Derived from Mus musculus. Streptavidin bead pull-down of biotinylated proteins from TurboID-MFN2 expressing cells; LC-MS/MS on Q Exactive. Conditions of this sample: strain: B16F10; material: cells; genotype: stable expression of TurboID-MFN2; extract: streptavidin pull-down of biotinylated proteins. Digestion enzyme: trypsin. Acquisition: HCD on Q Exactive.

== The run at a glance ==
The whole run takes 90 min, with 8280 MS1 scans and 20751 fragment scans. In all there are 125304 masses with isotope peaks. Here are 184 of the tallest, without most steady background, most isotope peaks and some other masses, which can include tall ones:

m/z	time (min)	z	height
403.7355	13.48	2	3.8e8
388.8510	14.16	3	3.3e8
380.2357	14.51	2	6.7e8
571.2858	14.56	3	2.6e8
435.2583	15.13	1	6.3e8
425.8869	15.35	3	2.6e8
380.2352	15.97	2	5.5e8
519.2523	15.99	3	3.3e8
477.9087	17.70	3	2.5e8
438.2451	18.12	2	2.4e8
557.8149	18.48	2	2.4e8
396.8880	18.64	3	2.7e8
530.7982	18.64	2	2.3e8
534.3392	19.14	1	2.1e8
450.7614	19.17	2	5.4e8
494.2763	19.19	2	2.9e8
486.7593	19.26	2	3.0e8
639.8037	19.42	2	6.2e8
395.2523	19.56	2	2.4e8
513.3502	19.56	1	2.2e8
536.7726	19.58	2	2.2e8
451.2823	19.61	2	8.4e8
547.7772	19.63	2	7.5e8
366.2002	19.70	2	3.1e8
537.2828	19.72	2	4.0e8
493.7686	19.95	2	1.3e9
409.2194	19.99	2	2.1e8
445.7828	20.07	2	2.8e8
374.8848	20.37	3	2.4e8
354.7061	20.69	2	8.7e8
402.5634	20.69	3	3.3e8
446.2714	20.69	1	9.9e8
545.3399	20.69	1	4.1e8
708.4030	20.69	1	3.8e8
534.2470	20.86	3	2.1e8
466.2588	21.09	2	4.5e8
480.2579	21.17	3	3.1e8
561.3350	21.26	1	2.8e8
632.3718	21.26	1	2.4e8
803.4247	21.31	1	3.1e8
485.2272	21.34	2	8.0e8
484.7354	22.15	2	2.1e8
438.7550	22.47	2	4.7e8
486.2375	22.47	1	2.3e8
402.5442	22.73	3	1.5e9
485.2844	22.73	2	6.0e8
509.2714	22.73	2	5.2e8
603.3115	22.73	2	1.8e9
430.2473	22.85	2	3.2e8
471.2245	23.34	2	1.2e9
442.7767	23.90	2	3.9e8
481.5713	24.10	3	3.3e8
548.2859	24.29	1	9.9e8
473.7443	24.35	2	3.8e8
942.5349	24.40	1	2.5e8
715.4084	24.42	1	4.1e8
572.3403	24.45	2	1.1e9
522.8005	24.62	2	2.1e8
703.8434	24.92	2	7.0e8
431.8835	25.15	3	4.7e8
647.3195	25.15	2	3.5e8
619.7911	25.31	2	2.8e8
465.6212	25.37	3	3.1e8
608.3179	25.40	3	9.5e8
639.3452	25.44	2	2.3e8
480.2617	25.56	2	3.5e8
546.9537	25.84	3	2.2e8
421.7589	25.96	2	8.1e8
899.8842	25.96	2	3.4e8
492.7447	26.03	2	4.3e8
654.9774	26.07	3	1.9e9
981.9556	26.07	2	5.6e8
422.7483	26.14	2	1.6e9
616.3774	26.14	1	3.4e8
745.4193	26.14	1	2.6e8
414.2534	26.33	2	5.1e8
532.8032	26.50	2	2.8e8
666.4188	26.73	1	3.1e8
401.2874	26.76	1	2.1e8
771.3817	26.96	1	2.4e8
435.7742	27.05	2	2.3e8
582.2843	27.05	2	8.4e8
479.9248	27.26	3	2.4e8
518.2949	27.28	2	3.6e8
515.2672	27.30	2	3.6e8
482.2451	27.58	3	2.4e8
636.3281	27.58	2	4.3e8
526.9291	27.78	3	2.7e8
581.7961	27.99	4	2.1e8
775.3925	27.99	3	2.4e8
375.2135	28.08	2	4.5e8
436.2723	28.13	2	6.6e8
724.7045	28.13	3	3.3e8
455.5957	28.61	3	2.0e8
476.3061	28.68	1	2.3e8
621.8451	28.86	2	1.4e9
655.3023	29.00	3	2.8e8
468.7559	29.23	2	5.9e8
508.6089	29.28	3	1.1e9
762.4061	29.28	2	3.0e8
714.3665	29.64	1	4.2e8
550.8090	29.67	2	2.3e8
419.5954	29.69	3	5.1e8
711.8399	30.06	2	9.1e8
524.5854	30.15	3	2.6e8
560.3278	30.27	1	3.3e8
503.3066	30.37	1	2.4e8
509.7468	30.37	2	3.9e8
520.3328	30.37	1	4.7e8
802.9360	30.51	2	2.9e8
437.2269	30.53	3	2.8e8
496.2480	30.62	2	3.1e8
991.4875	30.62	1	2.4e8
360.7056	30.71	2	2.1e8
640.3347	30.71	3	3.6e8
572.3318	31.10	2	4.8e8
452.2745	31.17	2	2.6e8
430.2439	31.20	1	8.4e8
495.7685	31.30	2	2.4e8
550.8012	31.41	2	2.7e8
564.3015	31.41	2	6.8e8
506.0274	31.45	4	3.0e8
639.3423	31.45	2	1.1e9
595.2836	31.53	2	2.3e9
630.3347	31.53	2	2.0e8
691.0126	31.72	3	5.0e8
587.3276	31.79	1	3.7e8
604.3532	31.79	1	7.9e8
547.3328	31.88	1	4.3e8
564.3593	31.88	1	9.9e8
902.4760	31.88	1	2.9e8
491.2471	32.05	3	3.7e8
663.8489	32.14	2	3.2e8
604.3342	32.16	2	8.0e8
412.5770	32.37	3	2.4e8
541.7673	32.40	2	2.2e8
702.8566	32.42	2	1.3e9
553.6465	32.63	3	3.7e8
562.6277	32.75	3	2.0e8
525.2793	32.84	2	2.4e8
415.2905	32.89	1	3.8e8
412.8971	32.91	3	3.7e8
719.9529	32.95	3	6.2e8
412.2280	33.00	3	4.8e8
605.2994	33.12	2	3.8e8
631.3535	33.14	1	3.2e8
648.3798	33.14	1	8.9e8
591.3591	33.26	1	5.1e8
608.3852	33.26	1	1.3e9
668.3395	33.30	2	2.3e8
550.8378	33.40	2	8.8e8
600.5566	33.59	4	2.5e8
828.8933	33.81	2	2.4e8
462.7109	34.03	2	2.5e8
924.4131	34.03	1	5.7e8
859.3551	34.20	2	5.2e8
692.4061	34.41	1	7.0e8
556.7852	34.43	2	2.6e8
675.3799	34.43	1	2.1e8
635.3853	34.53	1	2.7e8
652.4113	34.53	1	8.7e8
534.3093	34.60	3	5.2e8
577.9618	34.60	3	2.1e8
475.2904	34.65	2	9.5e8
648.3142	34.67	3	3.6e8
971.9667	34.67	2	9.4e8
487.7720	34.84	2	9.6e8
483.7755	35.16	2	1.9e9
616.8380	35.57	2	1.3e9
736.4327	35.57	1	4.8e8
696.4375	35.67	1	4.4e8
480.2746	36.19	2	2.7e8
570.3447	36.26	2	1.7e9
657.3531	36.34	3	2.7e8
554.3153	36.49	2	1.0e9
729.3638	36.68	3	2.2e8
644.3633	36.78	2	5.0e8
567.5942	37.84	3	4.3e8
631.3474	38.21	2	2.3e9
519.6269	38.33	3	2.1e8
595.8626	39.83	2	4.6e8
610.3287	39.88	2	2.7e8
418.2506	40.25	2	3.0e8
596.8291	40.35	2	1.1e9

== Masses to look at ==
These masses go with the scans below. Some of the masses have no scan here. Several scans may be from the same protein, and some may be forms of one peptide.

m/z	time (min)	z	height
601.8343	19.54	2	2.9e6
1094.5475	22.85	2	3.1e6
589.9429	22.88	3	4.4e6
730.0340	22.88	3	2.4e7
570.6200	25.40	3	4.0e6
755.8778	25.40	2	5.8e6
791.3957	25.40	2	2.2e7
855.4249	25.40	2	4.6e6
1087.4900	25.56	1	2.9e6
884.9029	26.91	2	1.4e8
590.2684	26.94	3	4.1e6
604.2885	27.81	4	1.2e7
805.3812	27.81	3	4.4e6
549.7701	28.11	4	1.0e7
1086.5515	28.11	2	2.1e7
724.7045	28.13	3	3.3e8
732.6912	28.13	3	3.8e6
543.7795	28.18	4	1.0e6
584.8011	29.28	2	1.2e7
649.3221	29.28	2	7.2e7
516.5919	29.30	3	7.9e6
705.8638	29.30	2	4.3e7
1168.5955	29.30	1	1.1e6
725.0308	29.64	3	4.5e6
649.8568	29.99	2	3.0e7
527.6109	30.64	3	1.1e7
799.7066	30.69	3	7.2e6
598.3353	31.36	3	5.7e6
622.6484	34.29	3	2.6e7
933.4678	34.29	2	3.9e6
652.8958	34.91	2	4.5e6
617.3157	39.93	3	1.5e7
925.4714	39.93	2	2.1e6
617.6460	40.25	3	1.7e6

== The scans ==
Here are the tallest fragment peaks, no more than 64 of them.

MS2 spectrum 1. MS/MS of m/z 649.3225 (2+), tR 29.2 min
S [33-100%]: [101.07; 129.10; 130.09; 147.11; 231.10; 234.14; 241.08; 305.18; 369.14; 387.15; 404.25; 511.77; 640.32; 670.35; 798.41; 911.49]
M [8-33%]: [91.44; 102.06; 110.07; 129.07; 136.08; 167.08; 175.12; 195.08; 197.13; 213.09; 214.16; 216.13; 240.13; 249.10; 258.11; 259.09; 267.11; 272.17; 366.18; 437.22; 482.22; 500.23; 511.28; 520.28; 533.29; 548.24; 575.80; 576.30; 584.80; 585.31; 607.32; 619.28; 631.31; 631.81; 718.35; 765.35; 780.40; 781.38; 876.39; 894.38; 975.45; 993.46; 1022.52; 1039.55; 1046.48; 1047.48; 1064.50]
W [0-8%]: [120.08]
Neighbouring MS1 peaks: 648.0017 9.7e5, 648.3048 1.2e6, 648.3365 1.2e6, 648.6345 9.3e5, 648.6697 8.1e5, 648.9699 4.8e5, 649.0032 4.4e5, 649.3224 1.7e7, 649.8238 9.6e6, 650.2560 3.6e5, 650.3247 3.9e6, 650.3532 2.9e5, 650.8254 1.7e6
Rank 1: EEQLQHEVASK
Conf.: 0.99
Peaks accounted for: b3-H2O 369.14, precursor-H2O^2 640.32, y2 234.14, imm Q 101.07, y1-H2O 129.10, y6 670.35, y1 147.11, y3 305.18, y9-NH3^2 511.77, b2-H2O 241.08, y8 911.49, b3 387.15, y7 798.41, y4 404.25, y1-NH3 130.09, a2 231.10, y7-NH3 781.38, y5 533.29, y9-H2O^2 511.28, y2-H2O 216.13, b8 993.46, a1 102.06, b2 259.09, b7-H2O 876.39, b9 1064.50, int EQ 258.11, y9^2 520.28, b4-H2O 482.22, imm H 110.07, b8-H2O 975.45, y7-H2O 780.40, y9 1039.55, int HE 267.11, y9-NH3 1022.52, int HEV 366.18, b6 765.35, b4 500.23, y10-H2O^2 575.80, b9-NH3 1047.48, y10^2 iso1 585.31, b9-H2O 1046.48, int HE-H2O 249.10, int HEVA 437.22, y10^2 584.80

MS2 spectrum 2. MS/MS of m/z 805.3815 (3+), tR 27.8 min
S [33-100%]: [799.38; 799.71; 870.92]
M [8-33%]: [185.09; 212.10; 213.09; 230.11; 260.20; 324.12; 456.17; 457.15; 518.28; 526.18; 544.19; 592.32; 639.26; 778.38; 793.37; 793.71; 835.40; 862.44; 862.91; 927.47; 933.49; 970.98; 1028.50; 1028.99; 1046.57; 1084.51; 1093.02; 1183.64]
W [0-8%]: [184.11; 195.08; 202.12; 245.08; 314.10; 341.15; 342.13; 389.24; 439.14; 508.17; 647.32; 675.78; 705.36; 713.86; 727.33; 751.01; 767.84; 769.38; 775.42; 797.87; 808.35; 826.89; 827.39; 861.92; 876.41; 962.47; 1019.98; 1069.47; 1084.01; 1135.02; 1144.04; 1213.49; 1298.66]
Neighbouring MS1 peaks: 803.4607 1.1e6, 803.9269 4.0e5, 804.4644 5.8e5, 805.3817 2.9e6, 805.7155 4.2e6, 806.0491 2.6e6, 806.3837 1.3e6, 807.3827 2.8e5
Rank 1: QTEDSLANEQDHLASKEEELK
Conf.: 0.99
Peaks accounted for: precursor-NH3^3 799.71, y15^2 870.92, precursor-H2O^3 799.38, y14^2 835.40, y8 933.49, y18^2 iso1 1028.99, y17^2 970.98, b5-NH3 544.19, y16^2 927.47, y18^2 1028.50, y19^2 1093.02, y2 260.20, b4-NH3 457.15, y19-NH3^2 1084.51, b2-NH3 213.09, y9 1046.57, b4-H2O 456.17, y10^2 592.32, b2-H2O 212.10, y10 1183.64, b2 230.11, y13^2 778.38, y4 518.28, b3-NH3 342.13, y17-NH3^2 962.47, a2 202.12, y14-NH3^2 iso1 827.39, b12-H2O^2 675.78, b11-H2O 1213.49, y13-H2O^2 769.38, y18-NH3^2 1019.98, y5 647.32, y14-NH3^2 826.89, b19-NH3^2 1069.47, int ED 245.08, y11 1298.66, b3-H2O 341.15, y15-H2O^2 861.92, y6 775.42, b14-H2O^2 767.84, y12^2 713.86, y3 389.24, y19-H2O^2 1084.01, y20-NH3^2 1135.02, b7-H2O 727.33

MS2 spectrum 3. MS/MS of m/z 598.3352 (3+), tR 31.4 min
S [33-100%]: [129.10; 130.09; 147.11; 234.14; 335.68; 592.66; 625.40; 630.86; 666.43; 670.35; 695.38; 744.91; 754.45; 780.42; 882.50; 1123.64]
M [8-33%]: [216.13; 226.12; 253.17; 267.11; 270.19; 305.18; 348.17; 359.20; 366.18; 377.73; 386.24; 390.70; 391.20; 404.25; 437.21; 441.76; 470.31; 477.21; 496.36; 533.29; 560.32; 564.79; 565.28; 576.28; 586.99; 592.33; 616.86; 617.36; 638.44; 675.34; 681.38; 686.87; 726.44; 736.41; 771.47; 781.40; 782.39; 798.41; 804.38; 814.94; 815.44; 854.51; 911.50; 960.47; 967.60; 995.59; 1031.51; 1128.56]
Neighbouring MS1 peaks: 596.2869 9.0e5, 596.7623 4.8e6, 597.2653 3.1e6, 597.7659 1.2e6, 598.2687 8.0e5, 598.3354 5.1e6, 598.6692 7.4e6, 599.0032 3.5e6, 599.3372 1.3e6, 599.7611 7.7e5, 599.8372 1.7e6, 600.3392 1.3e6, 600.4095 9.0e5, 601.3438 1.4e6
Compared with scan 1, the neutral mass is about 495.35 Da heavier. Shared peaks include scan 1's y1, y2, y3, y4, y5, y6, y7 and y8. Moved by the same mass: that scan's b2 to 754.45 (b6 here), b3 to 882.50 (b7 here), b4 to 995.59 (b8 here).
Rank 1: IRLLEEQLQHEVASK
Conf.: 0.99
Peaks accounted for: b11^2 695.38, b7 882.50, y6 670.35, y1-H2O 129.10, b6 754.45, precursor-NH3^3 592.66, b9 1123.64, b12^2 744.91, b5 625.40, y1 147.11, y2 234.14, y6^2 335.68, b10^2 630.86, y1-NH3 130.09, y5 533.29, b8 995.59, y3 305.18, y7 798.41, y4 404.25, b11-NH3^2 686.87, y8 911.50, b4 496.36, b7^2 441.76, precursor-H2O^3 592.33, a8 967.60, y2-H2O 216.13, b2-NH3 253.17, b14-H2O^2 iso1 815.44, int HE 267.11, b6^2 377.73, y7-NH3^2 391.20, int HEV 366.18, int HEVA 437.21, b2 270.19, y4-H2O 386.24, y7-H2O^2 390.70, int HEV-H2O 348.17, b14-H2O^2 814.94, a7 854.51

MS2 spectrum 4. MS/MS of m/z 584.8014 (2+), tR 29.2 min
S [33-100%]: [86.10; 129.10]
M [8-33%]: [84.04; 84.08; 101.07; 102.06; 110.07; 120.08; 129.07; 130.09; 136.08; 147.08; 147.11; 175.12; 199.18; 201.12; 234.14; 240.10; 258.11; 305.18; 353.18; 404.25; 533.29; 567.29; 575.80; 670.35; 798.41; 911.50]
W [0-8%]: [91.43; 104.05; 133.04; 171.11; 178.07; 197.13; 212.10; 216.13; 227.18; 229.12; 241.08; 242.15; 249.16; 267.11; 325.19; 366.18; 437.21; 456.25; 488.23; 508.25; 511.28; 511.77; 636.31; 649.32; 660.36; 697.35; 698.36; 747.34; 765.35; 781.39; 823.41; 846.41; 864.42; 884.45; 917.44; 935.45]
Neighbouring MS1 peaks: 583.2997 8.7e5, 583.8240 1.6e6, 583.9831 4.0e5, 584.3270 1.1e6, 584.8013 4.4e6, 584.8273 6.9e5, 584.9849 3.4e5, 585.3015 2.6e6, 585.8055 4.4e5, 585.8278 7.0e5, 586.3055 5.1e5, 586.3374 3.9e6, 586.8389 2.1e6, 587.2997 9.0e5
Compared with scan 1, this peptide measures about 129.04 Da lighter. The two peak together, so the shorter may have broken off the longer in the ion source. Recurring here: scan 1's y1, y2, y3, y4, y5, y6, y7 and y8. Moved by the same mass: scan 1's b3 to 258.11 (b2 here), b6 to 636.31 (b5 here), b8 to 864.42 (b7 here), b9 to 935.45 (b8 here).
Rank 1: EQLQHEVASK
Conf.: 0.99
Peaks accounted for: imm L/I 86.10, y1-H2O 129.10, imm K-NH3 84.08, precursor-H2O^2 575.80, y2 234.14, y1 147.11, y6 670.35, a1 102.06, b2-H2O 240.10, b2 258.11, imm E-H2O 84.04, y1-NH3 130.09, y3 305.18, imm H 110.07, y8 911.50, y7 798.41, imm Q 101.07, int EV-CO 201.12, b3-H2O 353.18, y5 533.29, y4 404.25, y2-H2O 216.13, y9-NH3^2 511.77, b6-H2O 747.34, b2-NH3 241.08, y8^2 456.25, int QL 242.15, b6 765.35, y7-NH3 781.39, b8 935.45, b7-H2O 846.41, int HE 267.11, b8-H2O 917.44, int HEVA 437.21, int HEV 366.18, int VA 171.11, int EV 229.12, int LQHE 508.25, y9-H2O^2 511.28, b7 864.42, b5 636.31

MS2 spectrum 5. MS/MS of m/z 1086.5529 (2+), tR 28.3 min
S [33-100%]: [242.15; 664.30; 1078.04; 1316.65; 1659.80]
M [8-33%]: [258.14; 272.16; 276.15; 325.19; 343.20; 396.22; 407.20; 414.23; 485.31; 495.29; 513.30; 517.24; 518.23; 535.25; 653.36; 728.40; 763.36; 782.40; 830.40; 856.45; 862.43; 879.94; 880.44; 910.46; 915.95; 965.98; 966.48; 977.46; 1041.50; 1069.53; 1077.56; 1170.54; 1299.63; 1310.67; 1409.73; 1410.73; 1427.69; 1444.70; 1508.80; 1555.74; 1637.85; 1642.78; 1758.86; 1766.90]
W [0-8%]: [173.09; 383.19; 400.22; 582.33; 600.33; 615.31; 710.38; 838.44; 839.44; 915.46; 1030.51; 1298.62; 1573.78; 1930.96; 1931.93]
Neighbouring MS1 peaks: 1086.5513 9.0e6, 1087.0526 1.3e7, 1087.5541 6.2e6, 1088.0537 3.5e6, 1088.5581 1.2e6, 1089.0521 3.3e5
Rank 1: LQTAVSQQPNKDVVEQMEK
Conf.: 0.99
Peaks accounted for: y11 1316.65, y14 1659.80, b2 242.15, y5 664.30, precursor-NH3^2 1078.04, y3 407.20, y17^2 iso1 966.48, b4 414.23, b4-H2O 396.22, y4 535.25, y12-NH3 1427.69, y6 763.36, b3 343.20, b8 856.45, b5 513.30, y17^2 965.98, y14^2 830.40, y7 862.43, b14 1508.80, y8 977.46, y2 276.15, b3-H2O 325.19, int TAV 272.16, y15^2 iso1 880.44, b15 1637.85, y4-NH3 518.23, b13 iso1 1410.73, b13 1409.73, y2-H2O 258.14, int PNKDVV 653.36, b12 1310.67, y15 1758.86, y11-NH3 1299.63, y15^2 879.94, y12 1444.70, y16^2 iso1 915.95, y13-NH3 1555.74, a5 485.31, b5-H2O 495.29, y14-NH3 1642.78, y4-H2O 517.24, b7 728.40, b7-H2O 710.38, y16^2 915.46, b8-H2O iso1 839.44, int QTAV 400.22, b8-H2O 838.44, y17 1930.96, int TA 173.09, b6 600.33, b6-H2O 582.33

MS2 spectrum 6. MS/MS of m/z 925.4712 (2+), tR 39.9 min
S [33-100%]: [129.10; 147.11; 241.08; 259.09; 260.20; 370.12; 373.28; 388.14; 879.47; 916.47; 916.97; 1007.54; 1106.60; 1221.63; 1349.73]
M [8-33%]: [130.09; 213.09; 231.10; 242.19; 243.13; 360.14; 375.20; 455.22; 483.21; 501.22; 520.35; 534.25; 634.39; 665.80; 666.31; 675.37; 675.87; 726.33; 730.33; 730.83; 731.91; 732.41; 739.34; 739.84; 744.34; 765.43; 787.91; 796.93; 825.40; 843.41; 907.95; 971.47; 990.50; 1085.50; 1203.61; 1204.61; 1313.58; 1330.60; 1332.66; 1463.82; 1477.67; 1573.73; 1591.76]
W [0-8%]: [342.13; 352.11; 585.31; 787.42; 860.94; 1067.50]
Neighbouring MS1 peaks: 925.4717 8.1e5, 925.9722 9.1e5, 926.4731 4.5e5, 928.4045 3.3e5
Rank 1: EEELKDVQNMNFLLK
Conf.: 0.99
Peaks accounted for: y10 1221.63, precursor-NH3^2 916.97, b3 388.14, y1-H2O 129.10, b3-H2O 370.12, y2 260.20, b2-H2O 241.08, y11 1349.73, precursor-H2O^2 916.47, y1 147.11, y8 1007.54, b2 259.09, y3 373.28, y7 879.47, y9 1106.60, b6-H2O 726.33, b6 744.34, b12^2 iso1 739.84, y11^2 iso1 675.87, b12^2 739.34, y12^2 iso1 732.41, y11^2 675.37, y2-H2O 242.19, b7 843.41, y4 520.35, a2 231.10, y8-NH3 990.50, b12-NH3^2 730.83, y1-NH3 130.09, y12^2 731.91, y5 634.39, b4-H2O 483.21, y10-NH3 1204.61, y6 765.43, b4 501.22, y10-H2O 1203.61, b13-NH3 1573.73, b7-H2O 825.40, b12-H2O^2 730.33, b11 1330.60, b9 1085.50, int NFL 375.20, int EL 243.13, a3 360.14, b11^2 665.80, b8 971.47, b12 1477.67, y13-NH3^2 787.91, b11-NH3 1313.58, b9-H2O^2 534.25, y14^2 860.94, y13-H2O^2 787.42, b9-H2O 1067.50

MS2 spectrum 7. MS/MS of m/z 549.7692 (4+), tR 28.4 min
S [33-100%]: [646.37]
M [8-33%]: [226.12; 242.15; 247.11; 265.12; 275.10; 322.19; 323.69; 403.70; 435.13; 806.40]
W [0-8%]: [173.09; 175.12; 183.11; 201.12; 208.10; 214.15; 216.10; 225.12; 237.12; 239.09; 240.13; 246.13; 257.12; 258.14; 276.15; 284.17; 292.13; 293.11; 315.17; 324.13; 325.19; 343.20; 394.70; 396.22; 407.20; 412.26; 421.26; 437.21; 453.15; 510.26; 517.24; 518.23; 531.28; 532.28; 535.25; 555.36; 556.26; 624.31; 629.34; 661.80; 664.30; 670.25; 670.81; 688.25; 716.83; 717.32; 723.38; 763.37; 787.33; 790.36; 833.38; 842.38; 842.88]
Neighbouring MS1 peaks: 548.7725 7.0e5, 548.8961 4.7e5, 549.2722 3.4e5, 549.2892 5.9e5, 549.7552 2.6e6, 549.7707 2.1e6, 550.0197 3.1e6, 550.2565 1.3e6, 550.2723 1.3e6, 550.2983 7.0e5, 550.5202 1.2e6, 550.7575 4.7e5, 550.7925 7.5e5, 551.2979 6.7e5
Against scan 5, this peptide measures about 23.96 Da heavier. Recurring here: that scan's b2, b3, y2, y3, y4, y5 and y6. Moved by the same mass, divided by the ion's charge: scan 5's y14^2 to 842.38.
Rank 1: LQTAVSQQPNKDVVEQMEK plus an aluminium ion in place of three protons (+23.958 Da), site not determined
Conf.: 0.90
Peaks accounted for: b2 242.15, y11^2 670.81, y5 664.30, y2-H2O 258.14, b3-H2O 325.19, y11-H2O^2 661.80, y4-NH3 518.23, y3 407.20, y2 276.15, y6 763.37, b2-NH3 225.12, y4 535.25, y14^2 iso1 842.88, y4-H2O 517.24, b3 343.20, y14-H2O^2 833.38, y14^2 842.38, a2 214.15, y9-H2O^2 556.26, b4-H2O 396.22

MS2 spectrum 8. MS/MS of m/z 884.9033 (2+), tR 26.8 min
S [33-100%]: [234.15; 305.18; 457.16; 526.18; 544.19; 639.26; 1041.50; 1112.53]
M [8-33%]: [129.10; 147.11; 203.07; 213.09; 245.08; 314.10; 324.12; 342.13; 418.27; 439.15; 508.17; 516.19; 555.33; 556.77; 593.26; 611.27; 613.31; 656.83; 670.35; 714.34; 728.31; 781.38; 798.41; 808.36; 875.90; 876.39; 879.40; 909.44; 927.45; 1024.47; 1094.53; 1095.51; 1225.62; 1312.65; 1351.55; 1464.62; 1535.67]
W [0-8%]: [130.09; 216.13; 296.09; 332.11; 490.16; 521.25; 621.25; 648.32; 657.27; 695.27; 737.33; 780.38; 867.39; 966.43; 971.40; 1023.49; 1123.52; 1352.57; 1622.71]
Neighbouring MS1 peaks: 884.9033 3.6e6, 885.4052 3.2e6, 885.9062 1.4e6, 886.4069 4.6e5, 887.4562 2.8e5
Rank 1: [-17.0265]-QTEDSLANEQDHLASK
Conf.: 0.99
Peaks accounted for: y10 1112.53, b5 544.19, b5-H2O 526.18, y9 1041.50, b4 457.16, b6-H2O 639.26, y3 305.18, y2 234.15, y5 555.33, y8 927.45, b3 342.13, y6 670.35, y4 418.27, y7 798.41, int EDS-H2O 314.10, y12^2 656.83, precursor-NH3^2 876.39, y10-NH3 1095.51, y11 1225.62, b2 213.09, b3-H2O 324.12, y9-NH3 1024.47, b12 1351.55, b14 1535.67, y1 147.11, b7 728.31, int ED 245.08, precursor-H2O^2 875.90, b13 1464.62, y1-H2O 129.10, y10^2 556.77, y12 1312.65, b4-H2O 439.15, y11^2 613.31, int DS 203.07, y13^2 714.34, y8-H2O 909.44, y10-H2O 1094.53, y7-NH3 781.38, a5 516.19, y9-H2O 1023.49, b9 971.40, b6 657.27, int EDS 332.11, y2-H2O 216.13, y9^2 521.25, y1-NH3 130.09, y12-NH3^2 648.32, b15 1622.71

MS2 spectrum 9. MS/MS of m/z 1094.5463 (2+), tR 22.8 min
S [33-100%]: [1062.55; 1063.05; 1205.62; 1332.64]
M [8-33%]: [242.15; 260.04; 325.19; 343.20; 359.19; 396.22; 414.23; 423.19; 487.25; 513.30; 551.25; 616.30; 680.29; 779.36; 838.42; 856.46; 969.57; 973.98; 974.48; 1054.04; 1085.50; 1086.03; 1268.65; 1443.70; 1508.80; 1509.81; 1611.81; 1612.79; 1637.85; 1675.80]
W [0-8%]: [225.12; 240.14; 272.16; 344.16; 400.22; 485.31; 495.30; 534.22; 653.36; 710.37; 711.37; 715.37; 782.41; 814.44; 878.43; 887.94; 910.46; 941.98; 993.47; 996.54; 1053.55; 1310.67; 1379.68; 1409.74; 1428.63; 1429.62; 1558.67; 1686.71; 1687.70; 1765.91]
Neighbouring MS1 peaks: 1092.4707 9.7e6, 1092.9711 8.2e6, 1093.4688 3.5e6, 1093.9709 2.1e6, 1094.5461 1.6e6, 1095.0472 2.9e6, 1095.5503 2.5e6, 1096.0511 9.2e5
Compared with scan 5, this peptide measures about 15.99 Da heavier. The peaks in common include scan 5's b3, b4, b5, b8, b12, b13, b14 and b15. Moved by the same mass: scan 5's y3 to 423.19, y4 to 551.25, y5 to 680.29, y6 to 779.36, y7 to 878.43.
Rank 1: LQTAVSQQPNKDVVEQM[+15.9949]EK
Conf.: 0.99
Peaks accounted for: precursor-CH4SO^2 iso1 1063.05, precursor-CH4SO^2 1062.55, y11 1332.64, y11-CH4SO 1268.65, b2 242.15, y14 1675.80, y5 680.29, precursor-NH3^2 1086.03, b8 856.46, y3 423.19, b4-H2O 396.22, y17^2 iso1 974.48, b5 513.30, b4 414.23, b3 343.20, y4 551.25, b14 iso1 1509.81, y6 779.36, b14 1508.80, y3-CH4SO 359.19, b3-H2O 325.19, y17^2 973.98, y5-CH4SO 616.30, y12-NH3 1443.70, b15 1637.85, y4-CH4SO 487.25, b12 1310.67, y8 993.47, b13 1409.74, int PNKDVV 653.36, int TAV 272.16, y7 878.43, int QTAV 400.22, int SQQ 344.16, y17-CH4SO^2 941.98, y15^2 887.94, b16 1765.91, b7-NH3 711.37, b5-H2O 495.30, y4-NH3 534.22, b2-NH3 225.12, b7-H2O 710.37

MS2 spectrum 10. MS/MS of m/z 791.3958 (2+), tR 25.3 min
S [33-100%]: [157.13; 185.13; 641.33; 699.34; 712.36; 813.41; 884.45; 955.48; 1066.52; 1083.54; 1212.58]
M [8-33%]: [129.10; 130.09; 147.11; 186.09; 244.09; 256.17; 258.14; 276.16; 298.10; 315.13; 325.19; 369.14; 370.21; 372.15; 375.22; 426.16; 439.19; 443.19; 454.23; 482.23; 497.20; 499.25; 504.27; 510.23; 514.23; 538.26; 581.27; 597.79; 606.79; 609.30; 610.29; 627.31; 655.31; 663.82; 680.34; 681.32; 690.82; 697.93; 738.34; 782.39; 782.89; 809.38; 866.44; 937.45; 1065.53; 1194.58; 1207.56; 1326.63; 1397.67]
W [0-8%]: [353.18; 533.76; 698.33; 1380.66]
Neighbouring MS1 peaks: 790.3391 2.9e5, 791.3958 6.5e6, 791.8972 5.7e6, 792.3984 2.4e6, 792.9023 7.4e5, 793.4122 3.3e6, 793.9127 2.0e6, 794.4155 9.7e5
Rank 1: ALANEQAATAHEVEK
Conf.: 0.99
Peaks accounted for: y9 955.48, y8 884.45, b2 185.13, a2 157.13, y7 813.41, y10 1083.54, y5 641.33, y13^2 699.34, y10-NH3 1066.52, y6 712.36, y11 1212.58, y12 1326.63, b5 499.25, b3 256.17, y4 504.27, y12^2 663.82, int ANE 315.13, y3 375.22, y1 147.11, y2 276.16, int AN 186.09, int NE 244.09, y2-H2O 258.14, y13 1397.67, b4 370.21, precursor-NH3^2 782.89, int ANEQ 443.19, b7-NH3 681.32, y1-H2O 129.10, b7-H2O 680.34, y11-H2O^2 597.79, y13-NH3^2 690.82, b5-NH3 482.23, int NEQ 372.15, y11-H2O 1194.58, b6-NH3 610.29, b6-H2O 609.30, y1-NH3 130.09, b6 627.31, b12 1207.56, precursor-H2O^2 782.39, y12-NH3^2 655.31, y10-H2O 1065.53, y11^2 606.79, y8-H2O 866.44, int TAHE 439.19, b4-NH3 353.18, y10-NH3^2 533.76

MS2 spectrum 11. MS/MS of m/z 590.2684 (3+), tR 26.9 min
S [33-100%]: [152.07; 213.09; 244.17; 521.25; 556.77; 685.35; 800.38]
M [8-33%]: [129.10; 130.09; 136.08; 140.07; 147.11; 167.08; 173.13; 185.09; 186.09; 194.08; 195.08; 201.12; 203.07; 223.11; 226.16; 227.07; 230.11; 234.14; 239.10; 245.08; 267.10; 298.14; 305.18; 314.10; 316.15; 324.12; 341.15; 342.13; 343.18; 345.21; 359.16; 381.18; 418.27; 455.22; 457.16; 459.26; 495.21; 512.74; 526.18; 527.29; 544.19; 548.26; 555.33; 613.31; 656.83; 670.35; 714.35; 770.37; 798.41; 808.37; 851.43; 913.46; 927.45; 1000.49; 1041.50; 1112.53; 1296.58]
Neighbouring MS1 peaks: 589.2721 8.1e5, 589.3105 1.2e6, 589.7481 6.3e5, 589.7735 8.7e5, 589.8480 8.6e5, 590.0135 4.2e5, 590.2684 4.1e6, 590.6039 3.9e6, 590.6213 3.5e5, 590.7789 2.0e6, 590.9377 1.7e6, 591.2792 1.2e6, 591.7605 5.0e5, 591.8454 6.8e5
Same neutral mass as scan 8, in a different charge state and at about the same time. Recurring here: scan 8's y8, y9, y9^2, y10, y10^2, y11^2, y12^2 and y13^2.
Rank 1: [-17.0265]-QTEDSLANEQDHLASK
Conf.: 0.99
Peaks accounted for: y10^2 556.77, y9^2 521.25, b2 213.09, y1 147.11, y2 234.14, y3 305.18, a2 185.09, y1-H2O 129.10, b5-H2O 526.18, y11^2 613.31, y9 1041.50, y10 1112.53, b5 544.19, y7 798.41, b2-H2O 195.08, y8 927.45, y6 670.35, y5 555.33, y4-NH3^2 201.12, b3-H2O 324.12, y10-NH3^2 548.26, b3 342.13, y12^2 656.83, y8-H2O^2 455.22, int ED 245.08, int DSL-H2O 298.14, int DSL 316.15, int AN 186.09, y4 418.27, y1-NH3 130.09, b4 457.16, int ED-H2O 227.07, int DS 203.07, y9-NH3^2 512.74, y13^2 714.35

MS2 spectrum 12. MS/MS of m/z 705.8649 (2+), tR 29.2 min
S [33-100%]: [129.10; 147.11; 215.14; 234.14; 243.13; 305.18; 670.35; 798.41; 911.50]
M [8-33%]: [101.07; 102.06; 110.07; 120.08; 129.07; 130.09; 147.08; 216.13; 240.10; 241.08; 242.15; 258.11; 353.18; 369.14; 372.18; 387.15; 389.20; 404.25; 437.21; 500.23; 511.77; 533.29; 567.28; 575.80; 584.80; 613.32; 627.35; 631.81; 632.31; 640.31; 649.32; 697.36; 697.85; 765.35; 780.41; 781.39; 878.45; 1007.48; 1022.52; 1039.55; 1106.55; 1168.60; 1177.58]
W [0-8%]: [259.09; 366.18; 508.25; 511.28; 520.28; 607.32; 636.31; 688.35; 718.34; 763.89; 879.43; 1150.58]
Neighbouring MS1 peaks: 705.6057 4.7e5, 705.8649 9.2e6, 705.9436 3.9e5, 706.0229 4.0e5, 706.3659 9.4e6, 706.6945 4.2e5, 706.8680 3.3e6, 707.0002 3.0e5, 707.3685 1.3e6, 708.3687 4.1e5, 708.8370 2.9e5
Against scan 1, the neutral mass is about 113.08 Da heavier. The two peak together, so the shorter may have broken off the longer in the ion source. Shared peaks include that scan's y4, y5, y6, y7, y8, y9, y9^2 and y10^2. Shifted by that mass: scan 1's b2 to 372.18 (b3 here), b3 to 500.23 (b4 here), b4 to 613.32 (b5 here), b8 to 1106.55 (b9 here), b9 to 1177.58 (b10 here).
Rank 1: LEEQLQHEVASK
Conf.: 0.99
Peaks accounted for: b2 243.13, a2 215.14, y2 234.14, y1-H2O 129.10, y3 305.18, y1 147.11, y6 670.35, y8 911.50, y7 798.41, y10^2 584.80, y1-NH3 130.09, y5 533.29, y10-H2O^2 575.80, y10 1168.60, b3 372.18, y4 404.25, b8 1007.48, b4 500.23, y2-H2O 216.13, y11^2 649.32, int EQ 258.11, b9 1106.55, y7-NH3 781.39, imm E 102.06, int EQ-H2O 240.10, b10 1177.58, imm H 110.07, y9 1039.55, y9-NH3^2 511.77, y11-H2O^2 640.31, int EEQ-H2O 369.14, imm Q 101.07, int EEQ 387.15, y7-H2O 780.41, b5 613.32, int EE-H2O 241.08, int HEVA 437.21, int QL 242.15, int EE 259.09, y10-H2O 1150.58, y9^2 520.28, int HEV 366.18, y9-H2O^2 511.28, int LQHE 508.25

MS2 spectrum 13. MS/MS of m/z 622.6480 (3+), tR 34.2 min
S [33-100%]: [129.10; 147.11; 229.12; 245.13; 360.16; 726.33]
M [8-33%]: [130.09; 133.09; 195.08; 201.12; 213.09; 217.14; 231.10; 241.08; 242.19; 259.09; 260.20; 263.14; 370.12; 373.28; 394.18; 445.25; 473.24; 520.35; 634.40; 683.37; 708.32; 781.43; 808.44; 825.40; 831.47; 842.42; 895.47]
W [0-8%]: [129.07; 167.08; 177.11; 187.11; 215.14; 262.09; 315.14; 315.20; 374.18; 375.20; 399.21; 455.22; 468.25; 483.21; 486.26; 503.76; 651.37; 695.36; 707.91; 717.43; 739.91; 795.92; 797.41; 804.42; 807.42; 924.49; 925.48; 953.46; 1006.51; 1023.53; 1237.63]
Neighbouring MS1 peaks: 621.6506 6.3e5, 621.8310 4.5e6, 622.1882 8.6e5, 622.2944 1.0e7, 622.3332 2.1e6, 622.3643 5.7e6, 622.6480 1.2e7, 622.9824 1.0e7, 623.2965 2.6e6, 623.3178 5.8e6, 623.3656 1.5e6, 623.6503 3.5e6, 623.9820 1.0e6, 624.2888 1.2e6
Against scan 6, the neutral mass is about 15.99 Da heavier. Shared peaks include that scan's b2, y1, y2, y3, y4 and y5. Moved by the same mass, divided by the ion's charge: scan 6's y6 to 781.43, y7 to 895.47, y8 to 1023.53, y10 to 1237.63, y11^2 to 683.37.
Rank 1: EEELKDVQNM[+15.9949]NFLLK
Conf.: 0.99
Peaks accounted for: y1-H2O 129.10, b6-H2O 726.33, y1 147.11, y2 260.20, b2-H2O 241.08, y7 895.47, b7-H2O 825.40, b3-H2O 370.12, y1-NH3 130.09, a2 231.10, y5 634.40, y7-CH4SO 831.47, y6 781.43, y3 373.28, y4 520.35, y2-H2O 242.19, b2 259.09, y11^2 683.37, b4-H2O 483.21, y8 1023.53, y8-NH3 1006.51, b8-H2O 953.46, y13^2 804.42, y12^2 739.91, y6-CH4SO 717.43, int NFL 375.20, y10 1237.63, y12-CH4SO^2 707.91, y11-CH4SO^2 651.37, int ELKD 486.26

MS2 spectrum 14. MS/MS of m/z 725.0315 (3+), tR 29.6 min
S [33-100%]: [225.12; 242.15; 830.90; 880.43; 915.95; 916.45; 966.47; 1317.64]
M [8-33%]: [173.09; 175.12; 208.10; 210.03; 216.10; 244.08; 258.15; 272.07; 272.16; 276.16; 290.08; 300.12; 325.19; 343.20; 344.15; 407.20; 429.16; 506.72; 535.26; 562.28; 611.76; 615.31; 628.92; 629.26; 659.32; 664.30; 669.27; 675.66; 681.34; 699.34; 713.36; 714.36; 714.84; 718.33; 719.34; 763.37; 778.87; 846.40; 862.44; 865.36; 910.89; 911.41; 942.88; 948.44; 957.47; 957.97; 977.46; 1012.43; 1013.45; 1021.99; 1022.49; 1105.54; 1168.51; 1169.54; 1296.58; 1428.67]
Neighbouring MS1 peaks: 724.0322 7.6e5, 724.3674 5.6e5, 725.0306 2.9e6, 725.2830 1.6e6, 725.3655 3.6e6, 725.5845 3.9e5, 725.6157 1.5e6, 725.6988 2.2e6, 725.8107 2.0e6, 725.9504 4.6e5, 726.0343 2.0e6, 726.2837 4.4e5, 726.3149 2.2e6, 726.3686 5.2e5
Relative to scan 5, this peptide measures about 0.98 Da heavier. Shared peaks include scan 5's b2, b3, y2, y3, y4, y5, y6 and y8. Shifted by that mass, divided by the ion's charge: scan 5's y11 to 1317.64, y14^2 to 830.90, y15^2 to 880.43, y16^2 to 915.95, y17^2 to 966.47.
Rank 1: LQTAVSQQPN[+0.9840]KDVVEQMEK
Conf.: 0.98
Peaks accounted for: y17^2 966.47, b2 242.15, y11 1317.64, y14^2 830.90, y16^2 iso1 916.45, y15^2 880.43, b2-NH3 225.12, y16^2 915.95, y3 407.20, y18-NH3^2 iso1 1022.49, y6 763.37, y5 664.30, y11^2 659.32, int TA 173.09, y12-NH3^2 714.84, b3 343.20, y4 535.26, int SQ 216.10, y2 276.16, y18-NH3^2 1021.99, y17-NH3^2 957.97, y8 977.46, int TAV 272.16, y2-H2O 258.15, y17-H2O^2 957.47, b3-H2O 325.19, y13-NH3^2 778.87, y12-NH3 1428.67

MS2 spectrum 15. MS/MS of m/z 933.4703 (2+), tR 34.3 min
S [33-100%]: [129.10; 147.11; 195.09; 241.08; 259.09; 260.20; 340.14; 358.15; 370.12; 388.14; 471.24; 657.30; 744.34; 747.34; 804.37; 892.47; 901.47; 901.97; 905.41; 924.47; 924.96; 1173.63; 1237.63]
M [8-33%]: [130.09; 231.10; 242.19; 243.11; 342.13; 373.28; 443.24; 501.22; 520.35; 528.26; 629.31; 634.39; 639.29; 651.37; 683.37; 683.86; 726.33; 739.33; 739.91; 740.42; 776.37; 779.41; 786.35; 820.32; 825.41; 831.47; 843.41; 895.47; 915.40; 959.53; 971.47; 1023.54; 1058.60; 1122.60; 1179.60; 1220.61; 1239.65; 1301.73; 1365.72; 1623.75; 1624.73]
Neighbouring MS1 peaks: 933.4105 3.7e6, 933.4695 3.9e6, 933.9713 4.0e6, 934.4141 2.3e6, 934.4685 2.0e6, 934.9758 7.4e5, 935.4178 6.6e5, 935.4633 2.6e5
Same neutral mass as scan 13, in a different charge state and at about the same time. Shared peaks include that scan's y3, y4, y5, y7, y8, y10, y11^2 and y12^2.
Rank 1: EEELKDVQNM[+15.9949]NFLLK
Conf.: 0.99
Peaks accounted for: b3 388.14, precursor-CH4SO^2 iso1 901.97, y1-H2O 129.10, precursor-CH4SO^2 901.47, y10 1237.63, precursor-NH3^2 924.96, b2-H2O 241.08, b3-H2O 370.12, y10-CH4SO 1173.63, y2 260.20, precursor-H2O^2 924.47, b2 259.09, y1 147.11, b12^2 747.34, b6 744.34, y9 1122.60, y8 1023.54, y11 1365.72, y3 373.28, y7 895.47, y2-H2O 242.19, b7 843.41, b6-H2O 726.33, y9-CH4SO 1058.60, b5 629.31, y12^2 iso1 740.42, y8-CH4SO 959.53, a2 231.10, y11-CH4SO 1301.73, y4 520.35, y11^2 683.37, y12^2 739.91, y1-NH3 130.09, y5 634.39, b4 501.22, y7-CH4SO 831.47, b7-H2O 825.41, int QN 243.11, y10-NH3 1220.61, b8 971.47

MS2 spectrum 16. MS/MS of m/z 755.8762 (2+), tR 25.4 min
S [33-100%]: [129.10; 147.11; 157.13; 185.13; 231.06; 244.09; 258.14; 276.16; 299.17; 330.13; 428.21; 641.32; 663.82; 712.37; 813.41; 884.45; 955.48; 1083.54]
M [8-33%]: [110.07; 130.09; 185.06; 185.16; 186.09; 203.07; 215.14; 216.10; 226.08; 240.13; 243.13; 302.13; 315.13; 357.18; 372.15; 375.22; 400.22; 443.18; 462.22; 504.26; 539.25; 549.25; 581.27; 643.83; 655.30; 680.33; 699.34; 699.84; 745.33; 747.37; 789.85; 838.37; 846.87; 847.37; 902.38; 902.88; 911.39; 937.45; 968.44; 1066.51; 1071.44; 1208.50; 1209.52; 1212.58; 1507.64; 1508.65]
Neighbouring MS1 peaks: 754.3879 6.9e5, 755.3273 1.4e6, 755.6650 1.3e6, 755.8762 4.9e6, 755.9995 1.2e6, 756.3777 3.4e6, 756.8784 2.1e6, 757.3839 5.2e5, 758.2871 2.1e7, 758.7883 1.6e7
Against scan 10, this peptide measures about 71.04 Da lighter. The two peak together, so the shorter may have broken off the longer in the ion source. Shared peaks include that scan's y6, y7, y8, y9, y10, y11, y12^2 and y13^2. Shifted by that mass: that scan's b3 to 185.13 (b2 here), b4 to 299.17 (b3 here), b5 to 428.21 (b4 here).
Rank 1: LANEQAATAHEVEK
Conf.: 0.99
Peaks accounted for: y9 955.48, y8 884.45, int NE 244.09, y7 813.41, b2 185.13, y1 147.11, y2 276.16, b3 299.17, y1-H2O 129.10, y2-H2O 258.14, y12^2 663.82, a2 157.13, y5 641.32, b4 428.21, y10 1083.54, y6 712.37, y10-NH3 1066.51, y1-NH3 130.09, int NE-H2O 226.08, imm H 110.07, int NEQ 372.15, y4 504.26, int ANE 315.13, y11 1212.58, y3 375.22, int NE-CO 216.10, y13^2 iso1 699.84, b7-H2O 680.33, a4 400.22, int AN 186.09, b5-NH3 539.25, y13^2 699.34, precursor-NH3^2 747.37

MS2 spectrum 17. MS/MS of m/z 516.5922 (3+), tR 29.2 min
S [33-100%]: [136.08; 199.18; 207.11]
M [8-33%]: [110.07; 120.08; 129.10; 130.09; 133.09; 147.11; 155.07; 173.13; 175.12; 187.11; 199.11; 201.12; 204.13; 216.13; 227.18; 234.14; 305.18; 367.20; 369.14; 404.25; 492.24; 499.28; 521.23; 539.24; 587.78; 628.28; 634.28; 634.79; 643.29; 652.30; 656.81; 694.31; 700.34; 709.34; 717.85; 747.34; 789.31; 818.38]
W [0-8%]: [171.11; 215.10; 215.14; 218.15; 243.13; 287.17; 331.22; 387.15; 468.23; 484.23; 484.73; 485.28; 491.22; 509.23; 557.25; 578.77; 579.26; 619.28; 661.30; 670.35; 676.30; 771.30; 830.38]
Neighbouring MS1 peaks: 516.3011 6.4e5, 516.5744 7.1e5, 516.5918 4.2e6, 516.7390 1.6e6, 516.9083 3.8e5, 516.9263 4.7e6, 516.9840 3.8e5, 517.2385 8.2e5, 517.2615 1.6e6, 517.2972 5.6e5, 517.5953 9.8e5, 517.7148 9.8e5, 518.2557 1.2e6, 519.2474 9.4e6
Against scan 12, the neutral mass is about 137.04 Da heavier. The two peak together, so the shorter may have broken off the longer in the ion source. Shared peaks include scan 12's y1, y2, y3 and y4. Moved by the same mass, divided by the ion's charge: scan 12's y11^2 to 717.85 (y12^2 here).
Rank 1: LLEEQLQHEVASK plus an aluminium ion in place of three protons (+23.958 Da), site not determined
Conf.: 0.90
Peaks accounted for: a2 199.18, y1-H2O 129.10, y1 147.11, b2 227.18, y2-H2O 216.13, y2 234.14, y3 305.18, imm H 110.07, y1-NH3 130.09, y11-H2O^2 652.30, y5-H2O 539.24, int EEQ-H2O 369.14, y4 404.25, y12^2 717.85, y12-NH3^2 709.34, y6 694.31, y10-H2O^2 587.78, int LE 243.13, y6-H2O 676.30, int LE-CO 215.14, y11^2 661.30, y3-H2O 287.17, y8^2 468.23, int VA 171.11, y5 557.25, int EEQ 387.15

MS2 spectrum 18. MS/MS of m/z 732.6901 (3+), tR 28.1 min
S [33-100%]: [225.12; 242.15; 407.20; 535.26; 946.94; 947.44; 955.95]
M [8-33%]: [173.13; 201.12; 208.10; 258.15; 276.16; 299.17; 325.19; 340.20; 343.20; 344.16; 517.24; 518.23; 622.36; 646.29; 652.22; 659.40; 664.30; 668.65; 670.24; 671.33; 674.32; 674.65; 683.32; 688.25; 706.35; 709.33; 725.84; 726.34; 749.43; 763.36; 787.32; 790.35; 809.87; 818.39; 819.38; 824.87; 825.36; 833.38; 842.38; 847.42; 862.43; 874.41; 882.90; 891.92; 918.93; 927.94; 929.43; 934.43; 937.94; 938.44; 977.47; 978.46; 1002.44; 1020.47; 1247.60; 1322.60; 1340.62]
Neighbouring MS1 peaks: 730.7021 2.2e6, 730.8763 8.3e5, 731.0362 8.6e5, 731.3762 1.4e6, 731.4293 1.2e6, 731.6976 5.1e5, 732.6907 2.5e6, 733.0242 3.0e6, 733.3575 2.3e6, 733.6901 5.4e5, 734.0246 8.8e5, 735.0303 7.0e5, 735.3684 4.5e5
Same neutral mass as scan 7, in a different charge state and at about the same time. Shared peaks include that scan's b2, b3, y2, y3, y4, y5, y6 and y14^2.
Rank 1: LQTAVSQQPNKDVVEQMEK and an aluminium ion in place of three protons (+23.958 Da), position not fixed by the fragments
Conf.: 0.90
Peaks accounted for: b2 242.15, b2-NH3 225.12, y3 407.20, y4 535.26, y11 1340.62, y5 664.30, y2-H2O 258.15, y4-NH3 518.23, y5-H2O 646.29, y14^2 842.38, y14-H2O^2 833.38, y2 276.16, y4-H2O 517.24, y6 763.36, b3-H2O 325.19, y16-NH3^2 918.93, b3 343.20, y12-H2O^2 iso1 726.34, int SQQ 344.16, int PNK 340.20, y15^2 891.92, y13-NH3^2 790.35, y7 862.43, y12-H2O^2 725.84, y11-H2O 1322.60

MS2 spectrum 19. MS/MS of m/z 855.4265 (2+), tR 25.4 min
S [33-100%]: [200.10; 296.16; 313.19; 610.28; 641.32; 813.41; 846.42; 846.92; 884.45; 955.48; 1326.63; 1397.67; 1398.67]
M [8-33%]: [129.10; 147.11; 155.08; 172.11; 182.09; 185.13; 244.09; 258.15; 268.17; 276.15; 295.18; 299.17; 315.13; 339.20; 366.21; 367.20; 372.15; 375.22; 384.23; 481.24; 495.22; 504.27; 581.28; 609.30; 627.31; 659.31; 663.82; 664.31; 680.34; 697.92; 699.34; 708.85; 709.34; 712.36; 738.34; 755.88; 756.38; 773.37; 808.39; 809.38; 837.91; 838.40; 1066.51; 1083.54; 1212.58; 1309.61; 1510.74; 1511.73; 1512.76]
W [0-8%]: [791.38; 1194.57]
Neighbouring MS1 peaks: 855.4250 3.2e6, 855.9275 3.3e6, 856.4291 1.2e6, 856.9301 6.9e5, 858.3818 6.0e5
Against scan 10, this peptide measures about 128.06 Da heavier. The two peak together, so the shorter may have broken off the longer in the ion source. Shared peaks include scan 10's y8, y9, y10, y11, y12, y12^2, y13 and y13^2. Moved by the same mass: that scan's b2 to 313.19 (b3 here), b3 to 384.23 (b4 here), b5 to 627.31 (b6 here).
Rank 1: QALANEQAATAHEVEK
Conf.: 0.99
Peaks accounted for: precursor-NH3^2 846.92, b3 313.19, y9 955.48, b3-NH3 296.16, b2 200.10, precursor-H2O^2 846.42, y8 884.45, y12 1326.63, b6-NH3 610.28, y5 641.32, y13 iso1 1398.67, y13 1397.67, y7 813.41, y11 1212.58, y10 1083.54, y6 712.36, y3 375.22, a2 172.11, y10-NH3 1066.51, b8-NH3 809.38, b2-H2O 182.09, y2 276.15, y4 504.27, b5-NH3 481.24, b4-NH3 367.20, y2-H2O 258.15, b4 384.23, y1 147.11, b6-H2O 609.30, b4-H2O 366.21, b3-H2O 295.18, y14^2 iso1 756.38, b13-H2O^2 659.31, int NE 244.09, y12^2 iso1 664.31, y14^2 755.88, b7-NH3 738.34, y12-NH3 1309.61, y14 1510.74, y12^2 663.82, b14-H2O^2 708.85, int ANE 315.13, int AL 185.13, b15-H2O^2 773.37, b14-NH3^2 709.34, b6 627.31, y1-H2O 129.10, b8-H2O 808.39, int NEQ 372.15, y13^2 699.34, int HEVE 495.22, int LAN 299.17, y11-H2O 1194.57

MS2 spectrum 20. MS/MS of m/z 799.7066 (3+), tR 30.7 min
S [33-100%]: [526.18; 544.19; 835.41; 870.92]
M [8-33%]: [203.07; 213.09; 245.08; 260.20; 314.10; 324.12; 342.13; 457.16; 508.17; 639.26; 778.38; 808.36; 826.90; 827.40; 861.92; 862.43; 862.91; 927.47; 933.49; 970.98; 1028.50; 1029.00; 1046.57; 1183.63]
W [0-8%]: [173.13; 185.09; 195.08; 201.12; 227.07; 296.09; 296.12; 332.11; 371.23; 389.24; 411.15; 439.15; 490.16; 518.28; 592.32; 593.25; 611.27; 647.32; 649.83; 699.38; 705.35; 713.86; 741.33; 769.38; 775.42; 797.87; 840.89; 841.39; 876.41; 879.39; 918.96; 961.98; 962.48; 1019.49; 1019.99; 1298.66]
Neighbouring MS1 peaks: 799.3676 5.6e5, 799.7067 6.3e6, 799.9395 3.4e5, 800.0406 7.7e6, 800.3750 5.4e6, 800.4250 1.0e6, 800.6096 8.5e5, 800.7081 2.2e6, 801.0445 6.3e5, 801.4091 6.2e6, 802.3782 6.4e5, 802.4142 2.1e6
Relative to scan 2, the neutral mass is about 17.02 Da lighter. Recurring here: that scan's y11, y12^2, y13^2, y14^2, y15^2, y16^2, y17^2 and y18^2. Shifted by that mass: that scan's b2 to 213.09.
Rank 1: [-17.0265]-QTEDSLANEQDHLASKEEELK
Conf.: 0.99
Peaks accounted for: y15^2 870.92, y14^2 835.41, b5-H2O 526.18, b5 544.19, y16^2 927.47, b4 457.16, y17^2 970.98, y18^2 iso1 1029.00, b3 342.13, y8 933.49, y2 260.20, b2 213.09, b3-H2O 324.12, b6-H2O 639.26, int EDS-H2O 314.10, y13^2 778.38, y18^2 1028.50, int ED 245.08, y14-NH3^2 iso1 827.40, y10 1183.63, y15-H2O^2 861.92, y9 1046.57, y14-NH3^2 826.90, int DS 203.07, y12^2 713.86, b4-H2O 439.15, y13-H2O^2 769.38, y10^2 592.32, a2 185.09, y5 647.32, int SL-CO 173.13, y17-NH3^2 962.48, y4 518.28, b2-H2O 195.08, y16-NH3^2 918.96, y18-NH3^2 1019.99, int ED-H2O 227.07, y11 1298.66, y12-NH3^2 705.35, y11^2 649.83, y3 389.24, int SL 201.12, int EDS 332.11, y6 775.42, y18-H2O^2 1019.49, y3-H2O 371.23, y17-H2O^2 961.98

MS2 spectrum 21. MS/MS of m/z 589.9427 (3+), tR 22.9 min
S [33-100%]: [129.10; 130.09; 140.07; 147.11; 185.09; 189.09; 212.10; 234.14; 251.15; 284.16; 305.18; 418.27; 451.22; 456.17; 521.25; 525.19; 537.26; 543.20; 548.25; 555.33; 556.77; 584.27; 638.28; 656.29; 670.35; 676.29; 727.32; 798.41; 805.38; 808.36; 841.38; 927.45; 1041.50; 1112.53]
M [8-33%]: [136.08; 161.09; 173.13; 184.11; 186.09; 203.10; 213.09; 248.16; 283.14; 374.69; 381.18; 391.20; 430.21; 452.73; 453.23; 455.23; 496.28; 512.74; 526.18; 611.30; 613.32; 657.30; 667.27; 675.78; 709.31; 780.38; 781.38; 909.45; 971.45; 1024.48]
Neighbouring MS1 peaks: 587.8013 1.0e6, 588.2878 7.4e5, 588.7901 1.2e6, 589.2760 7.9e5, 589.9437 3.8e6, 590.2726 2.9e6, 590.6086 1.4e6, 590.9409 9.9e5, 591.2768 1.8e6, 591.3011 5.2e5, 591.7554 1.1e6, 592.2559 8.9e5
Rank 1: QTE[-18.0106]DSLANEQDHLASK
Conf.: 0.30
Also possible: QTEDS[-18.0106]LANEQDHLASK (prob. 0.20); QT[-18.0106]EDSLANEQDHLASK (prob. 0.20); QTED[-18.0106]SLANEQDHLASK (prob. 0.10)
Too few site-determining ions to place the modification firmly.
Peaks accounted for, assuming the first: y1-H2O 129.10, b5 543.20, y1 147.11, y2 234.14, y10^2 556.77, y6 670.35, b6 656.29, y7 798.41, y3 305.18, y5 555.33, b7 727.32, y9^2 521.25, y1-NH3 130.09, y8 927.45, b6-H2O 638.28, y9 1041.50, b5-H2O 525.19, b4 456.17, precursor-NH3^3 584.27, int HL 251.15, y4 418.27, y10-NH3^2 548.25, b2-H2O 212.10, b8 841.38, y10 1112.53, b12^2 iso1 676.29, b2-NH3 213.09, y7-NH3 781.38, y8-H2O^2 455.23, b5-NH3 526.18, int AN 186.09, b12^2 675.78, y8-H2O 909.45, b7-H2O 709.31, y9-NH3^2 512.74, y9-NH3 1024.48, y11^2 613.32, b12-NH3^2 667.27, y7-NH3^2 391.20

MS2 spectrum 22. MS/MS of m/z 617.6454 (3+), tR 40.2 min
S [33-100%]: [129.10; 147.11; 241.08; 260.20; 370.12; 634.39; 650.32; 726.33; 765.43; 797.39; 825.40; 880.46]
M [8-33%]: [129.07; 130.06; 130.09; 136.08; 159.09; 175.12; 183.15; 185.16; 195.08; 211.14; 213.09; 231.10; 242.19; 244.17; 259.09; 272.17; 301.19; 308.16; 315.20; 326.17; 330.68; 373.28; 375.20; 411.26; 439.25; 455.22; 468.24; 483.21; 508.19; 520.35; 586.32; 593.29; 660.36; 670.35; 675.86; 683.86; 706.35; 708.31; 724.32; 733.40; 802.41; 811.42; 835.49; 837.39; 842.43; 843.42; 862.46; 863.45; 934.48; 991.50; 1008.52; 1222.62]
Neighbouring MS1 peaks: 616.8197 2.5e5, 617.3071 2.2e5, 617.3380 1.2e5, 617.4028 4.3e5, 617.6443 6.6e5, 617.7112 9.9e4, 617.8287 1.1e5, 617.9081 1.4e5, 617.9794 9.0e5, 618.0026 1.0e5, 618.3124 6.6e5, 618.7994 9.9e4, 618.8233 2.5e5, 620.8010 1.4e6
Compared with scan 6, the neutral mass is about 0.99 Da heavier. The peaks in common include that scan's b2, b7, y1, y2, y3, y4, y5 and y6. Shifted by that mass, divided by the ion's charge: scan 6's y7 to 880.46, y8 to 1008.52, y10 to 1222.62, y11^2 to 675.86.
Rank 1: EEELKDVQN[+0.9840]MNFLLK
Conf.: 0.99
Peaks accounted for: y7 880.46, b6-H2O 726.33, y1-H2O 129.10, b2-H2O 241.08, y6 765.43, y5 634.39, y1 147.11, b7-H2O 825.40, b3-H2O 370.12, y2 260.20, a2 231.10, y8-NH3 991.50, y4 520.35, y1-NH3 130.09, int NFL 375.20, y11^2 675.86, b2 259.09, y2-H2O 242.19, y3 373.28, b4-H2O 483.21, b7 843.42, y10 1222.62, y8 1008.52

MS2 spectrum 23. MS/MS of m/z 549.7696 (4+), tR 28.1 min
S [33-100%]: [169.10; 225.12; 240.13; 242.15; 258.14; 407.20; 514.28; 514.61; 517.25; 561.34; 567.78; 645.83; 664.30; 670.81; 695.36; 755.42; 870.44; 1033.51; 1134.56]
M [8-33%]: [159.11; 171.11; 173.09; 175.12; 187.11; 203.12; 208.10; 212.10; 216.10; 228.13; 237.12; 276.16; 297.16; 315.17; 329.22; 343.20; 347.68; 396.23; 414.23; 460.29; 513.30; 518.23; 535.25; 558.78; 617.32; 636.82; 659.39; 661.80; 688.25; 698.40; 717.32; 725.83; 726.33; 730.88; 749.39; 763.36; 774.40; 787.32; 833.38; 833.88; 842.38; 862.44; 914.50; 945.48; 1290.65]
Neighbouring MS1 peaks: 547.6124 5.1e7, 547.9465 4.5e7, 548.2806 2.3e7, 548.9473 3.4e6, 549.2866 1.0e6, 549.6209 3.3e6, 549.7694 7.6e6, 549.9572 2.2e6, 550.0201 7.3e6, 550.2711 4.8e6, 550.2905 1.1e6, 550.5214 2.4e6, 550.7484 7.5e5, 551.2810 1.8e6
The same neutral mass as scan 18, in a different charge state and at about the same time. The peaks in common include that scan's b3, y2, y3, y4, y5, y6, y7 and y14^2.
Rank 1: LQTAVSQQPNKDVVEQMEK plus an aluminium ion in place of three protons (+23.958 Da), site not determined
Conf.: 0.90
Peaks accounted for: y2-H2O 258.14, b2 242.15, y5 664.30, y11^2 670.81, y3 407.20, b2-NH3 225.12, y4 535.25, y4-NH3 518.23, y11-H2O^2 661.80, y2 276.16, int VSQ 315.17, y6 763.36, y14^2 842.38, y14-H2O^2 iso1 833.88, b4-H2O 396.23, int VSQ-H2O 297.16, b4 414.23, y14-H2O^2 833.38, y12-NH3^2 726.33, b5 513.30, b3 343.20, y12-H2O^2 725.83, y7 862.44

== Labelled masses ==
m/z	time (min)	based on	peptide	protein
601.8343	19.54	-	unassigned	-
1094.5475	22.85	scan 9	LQTAVSQQPNKDVVEQM[+15.9949]EK	Ktn1
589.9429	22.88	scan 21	QTE[-18.0106]DSLANEQDHLASK (site uncertain)	Ktn1
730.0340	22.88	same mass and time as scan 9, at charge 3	LQTAVSQQPNKDVVEQM[+15.9949]EK	Ktn1
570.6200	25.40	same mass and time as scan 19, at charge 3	QALANEQAATAHEVEK	Ktn1
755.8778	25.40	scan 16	LANEQAATAHEVEK	Ktn1
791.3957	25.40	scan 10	ALANEQAATAHEVEK	Ktn1
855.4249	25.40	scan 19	QALANEQAATAHEVEK	Ktn1
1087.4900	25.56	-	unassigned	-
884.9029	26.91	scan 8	[-17.0265]-QTEDSLANEQDHLASK	Ktn1
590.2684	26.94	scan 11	[-17.0265]-QTEDSLANEQDHLASK	Ktn1
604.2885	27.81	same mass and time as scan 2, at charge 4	QTEDSLANEQDHLASKEEELK	Ktn1
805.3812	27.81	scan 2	QTEDSLANEQDHLASKEEELK	Ktn1
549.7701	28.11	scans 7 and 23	LQTAVSQQPNKDVVEQMEK with an aluminium ion in place of three protons (+23.958 Da) (unlocalised)	Ktn1
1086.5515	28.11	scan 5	LQTAVSQQPNKDVVEQMEK	Ktn1
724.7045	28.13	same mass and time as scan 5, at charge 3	LQTAVSQQPNKDVVEQMEK	Ktn1
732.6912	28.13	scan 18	LQTAVSQQPNKDVVEQMEK, carrying an aluminium ion in place of three protons (+23.958 Da) at an undetermined site	Ktn1
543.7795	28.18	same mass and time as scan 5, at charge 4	LQTAVSQQPNKDVVEQMEK	Ktn1
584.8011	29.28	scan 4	EQLQHEVASK	Ktn1
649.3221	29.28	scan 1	EEQLQHEVASK	Ktn1
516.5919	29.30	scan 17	LLEEQLQHEVASK + an aluminium ion in place of three protons (+23.958 Da) (site open)	Ktn1
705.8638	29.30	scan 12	LEEQLQHEVASK	Ktn1
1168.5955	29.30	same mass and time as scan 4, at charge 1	EQLQHEVASK	Ktn1
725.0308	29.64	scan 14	LQTAVSQQPN[+0.9840]KDVVEQMEK	Ktn1
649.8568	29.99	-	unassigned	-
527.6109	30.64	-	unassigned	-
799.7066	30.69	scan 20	[-17.0265]-QTEDSLANEQDHLASKEEELK	Ktn1
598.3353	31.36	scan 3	IRLLEEQLQHEVASK	Ktn1
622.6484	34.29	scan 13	EEELKDVQNM[+15.9949]NFLLK	Ktn1
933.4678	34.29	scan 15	EEELKDVQNM[+15.9949]NFLLK	Ktn1
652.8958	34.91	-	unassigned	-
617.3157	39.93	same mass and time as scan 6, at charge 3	EEELKDVQNMNFLLK	Ktn1
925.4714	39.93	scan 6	EEELKDVQNMNFLLK	Ktn1
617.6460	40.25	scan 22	EEELKDVQN[+0.9840]MNFLLK	Ktn1

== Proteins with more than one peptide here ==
- Scans 1, 2, 3, 4, 5, 6, 7, 8, 9, 10, 11, 12, 13, 14, 15, 16, 17, 18, 19, 20, 21, 22 and 23: 12 peptides of Kinectin (Ktn1, Q61595). These scans cover residues 621-651, 658-673, 685-699 and 720-738 of its 1327 residues.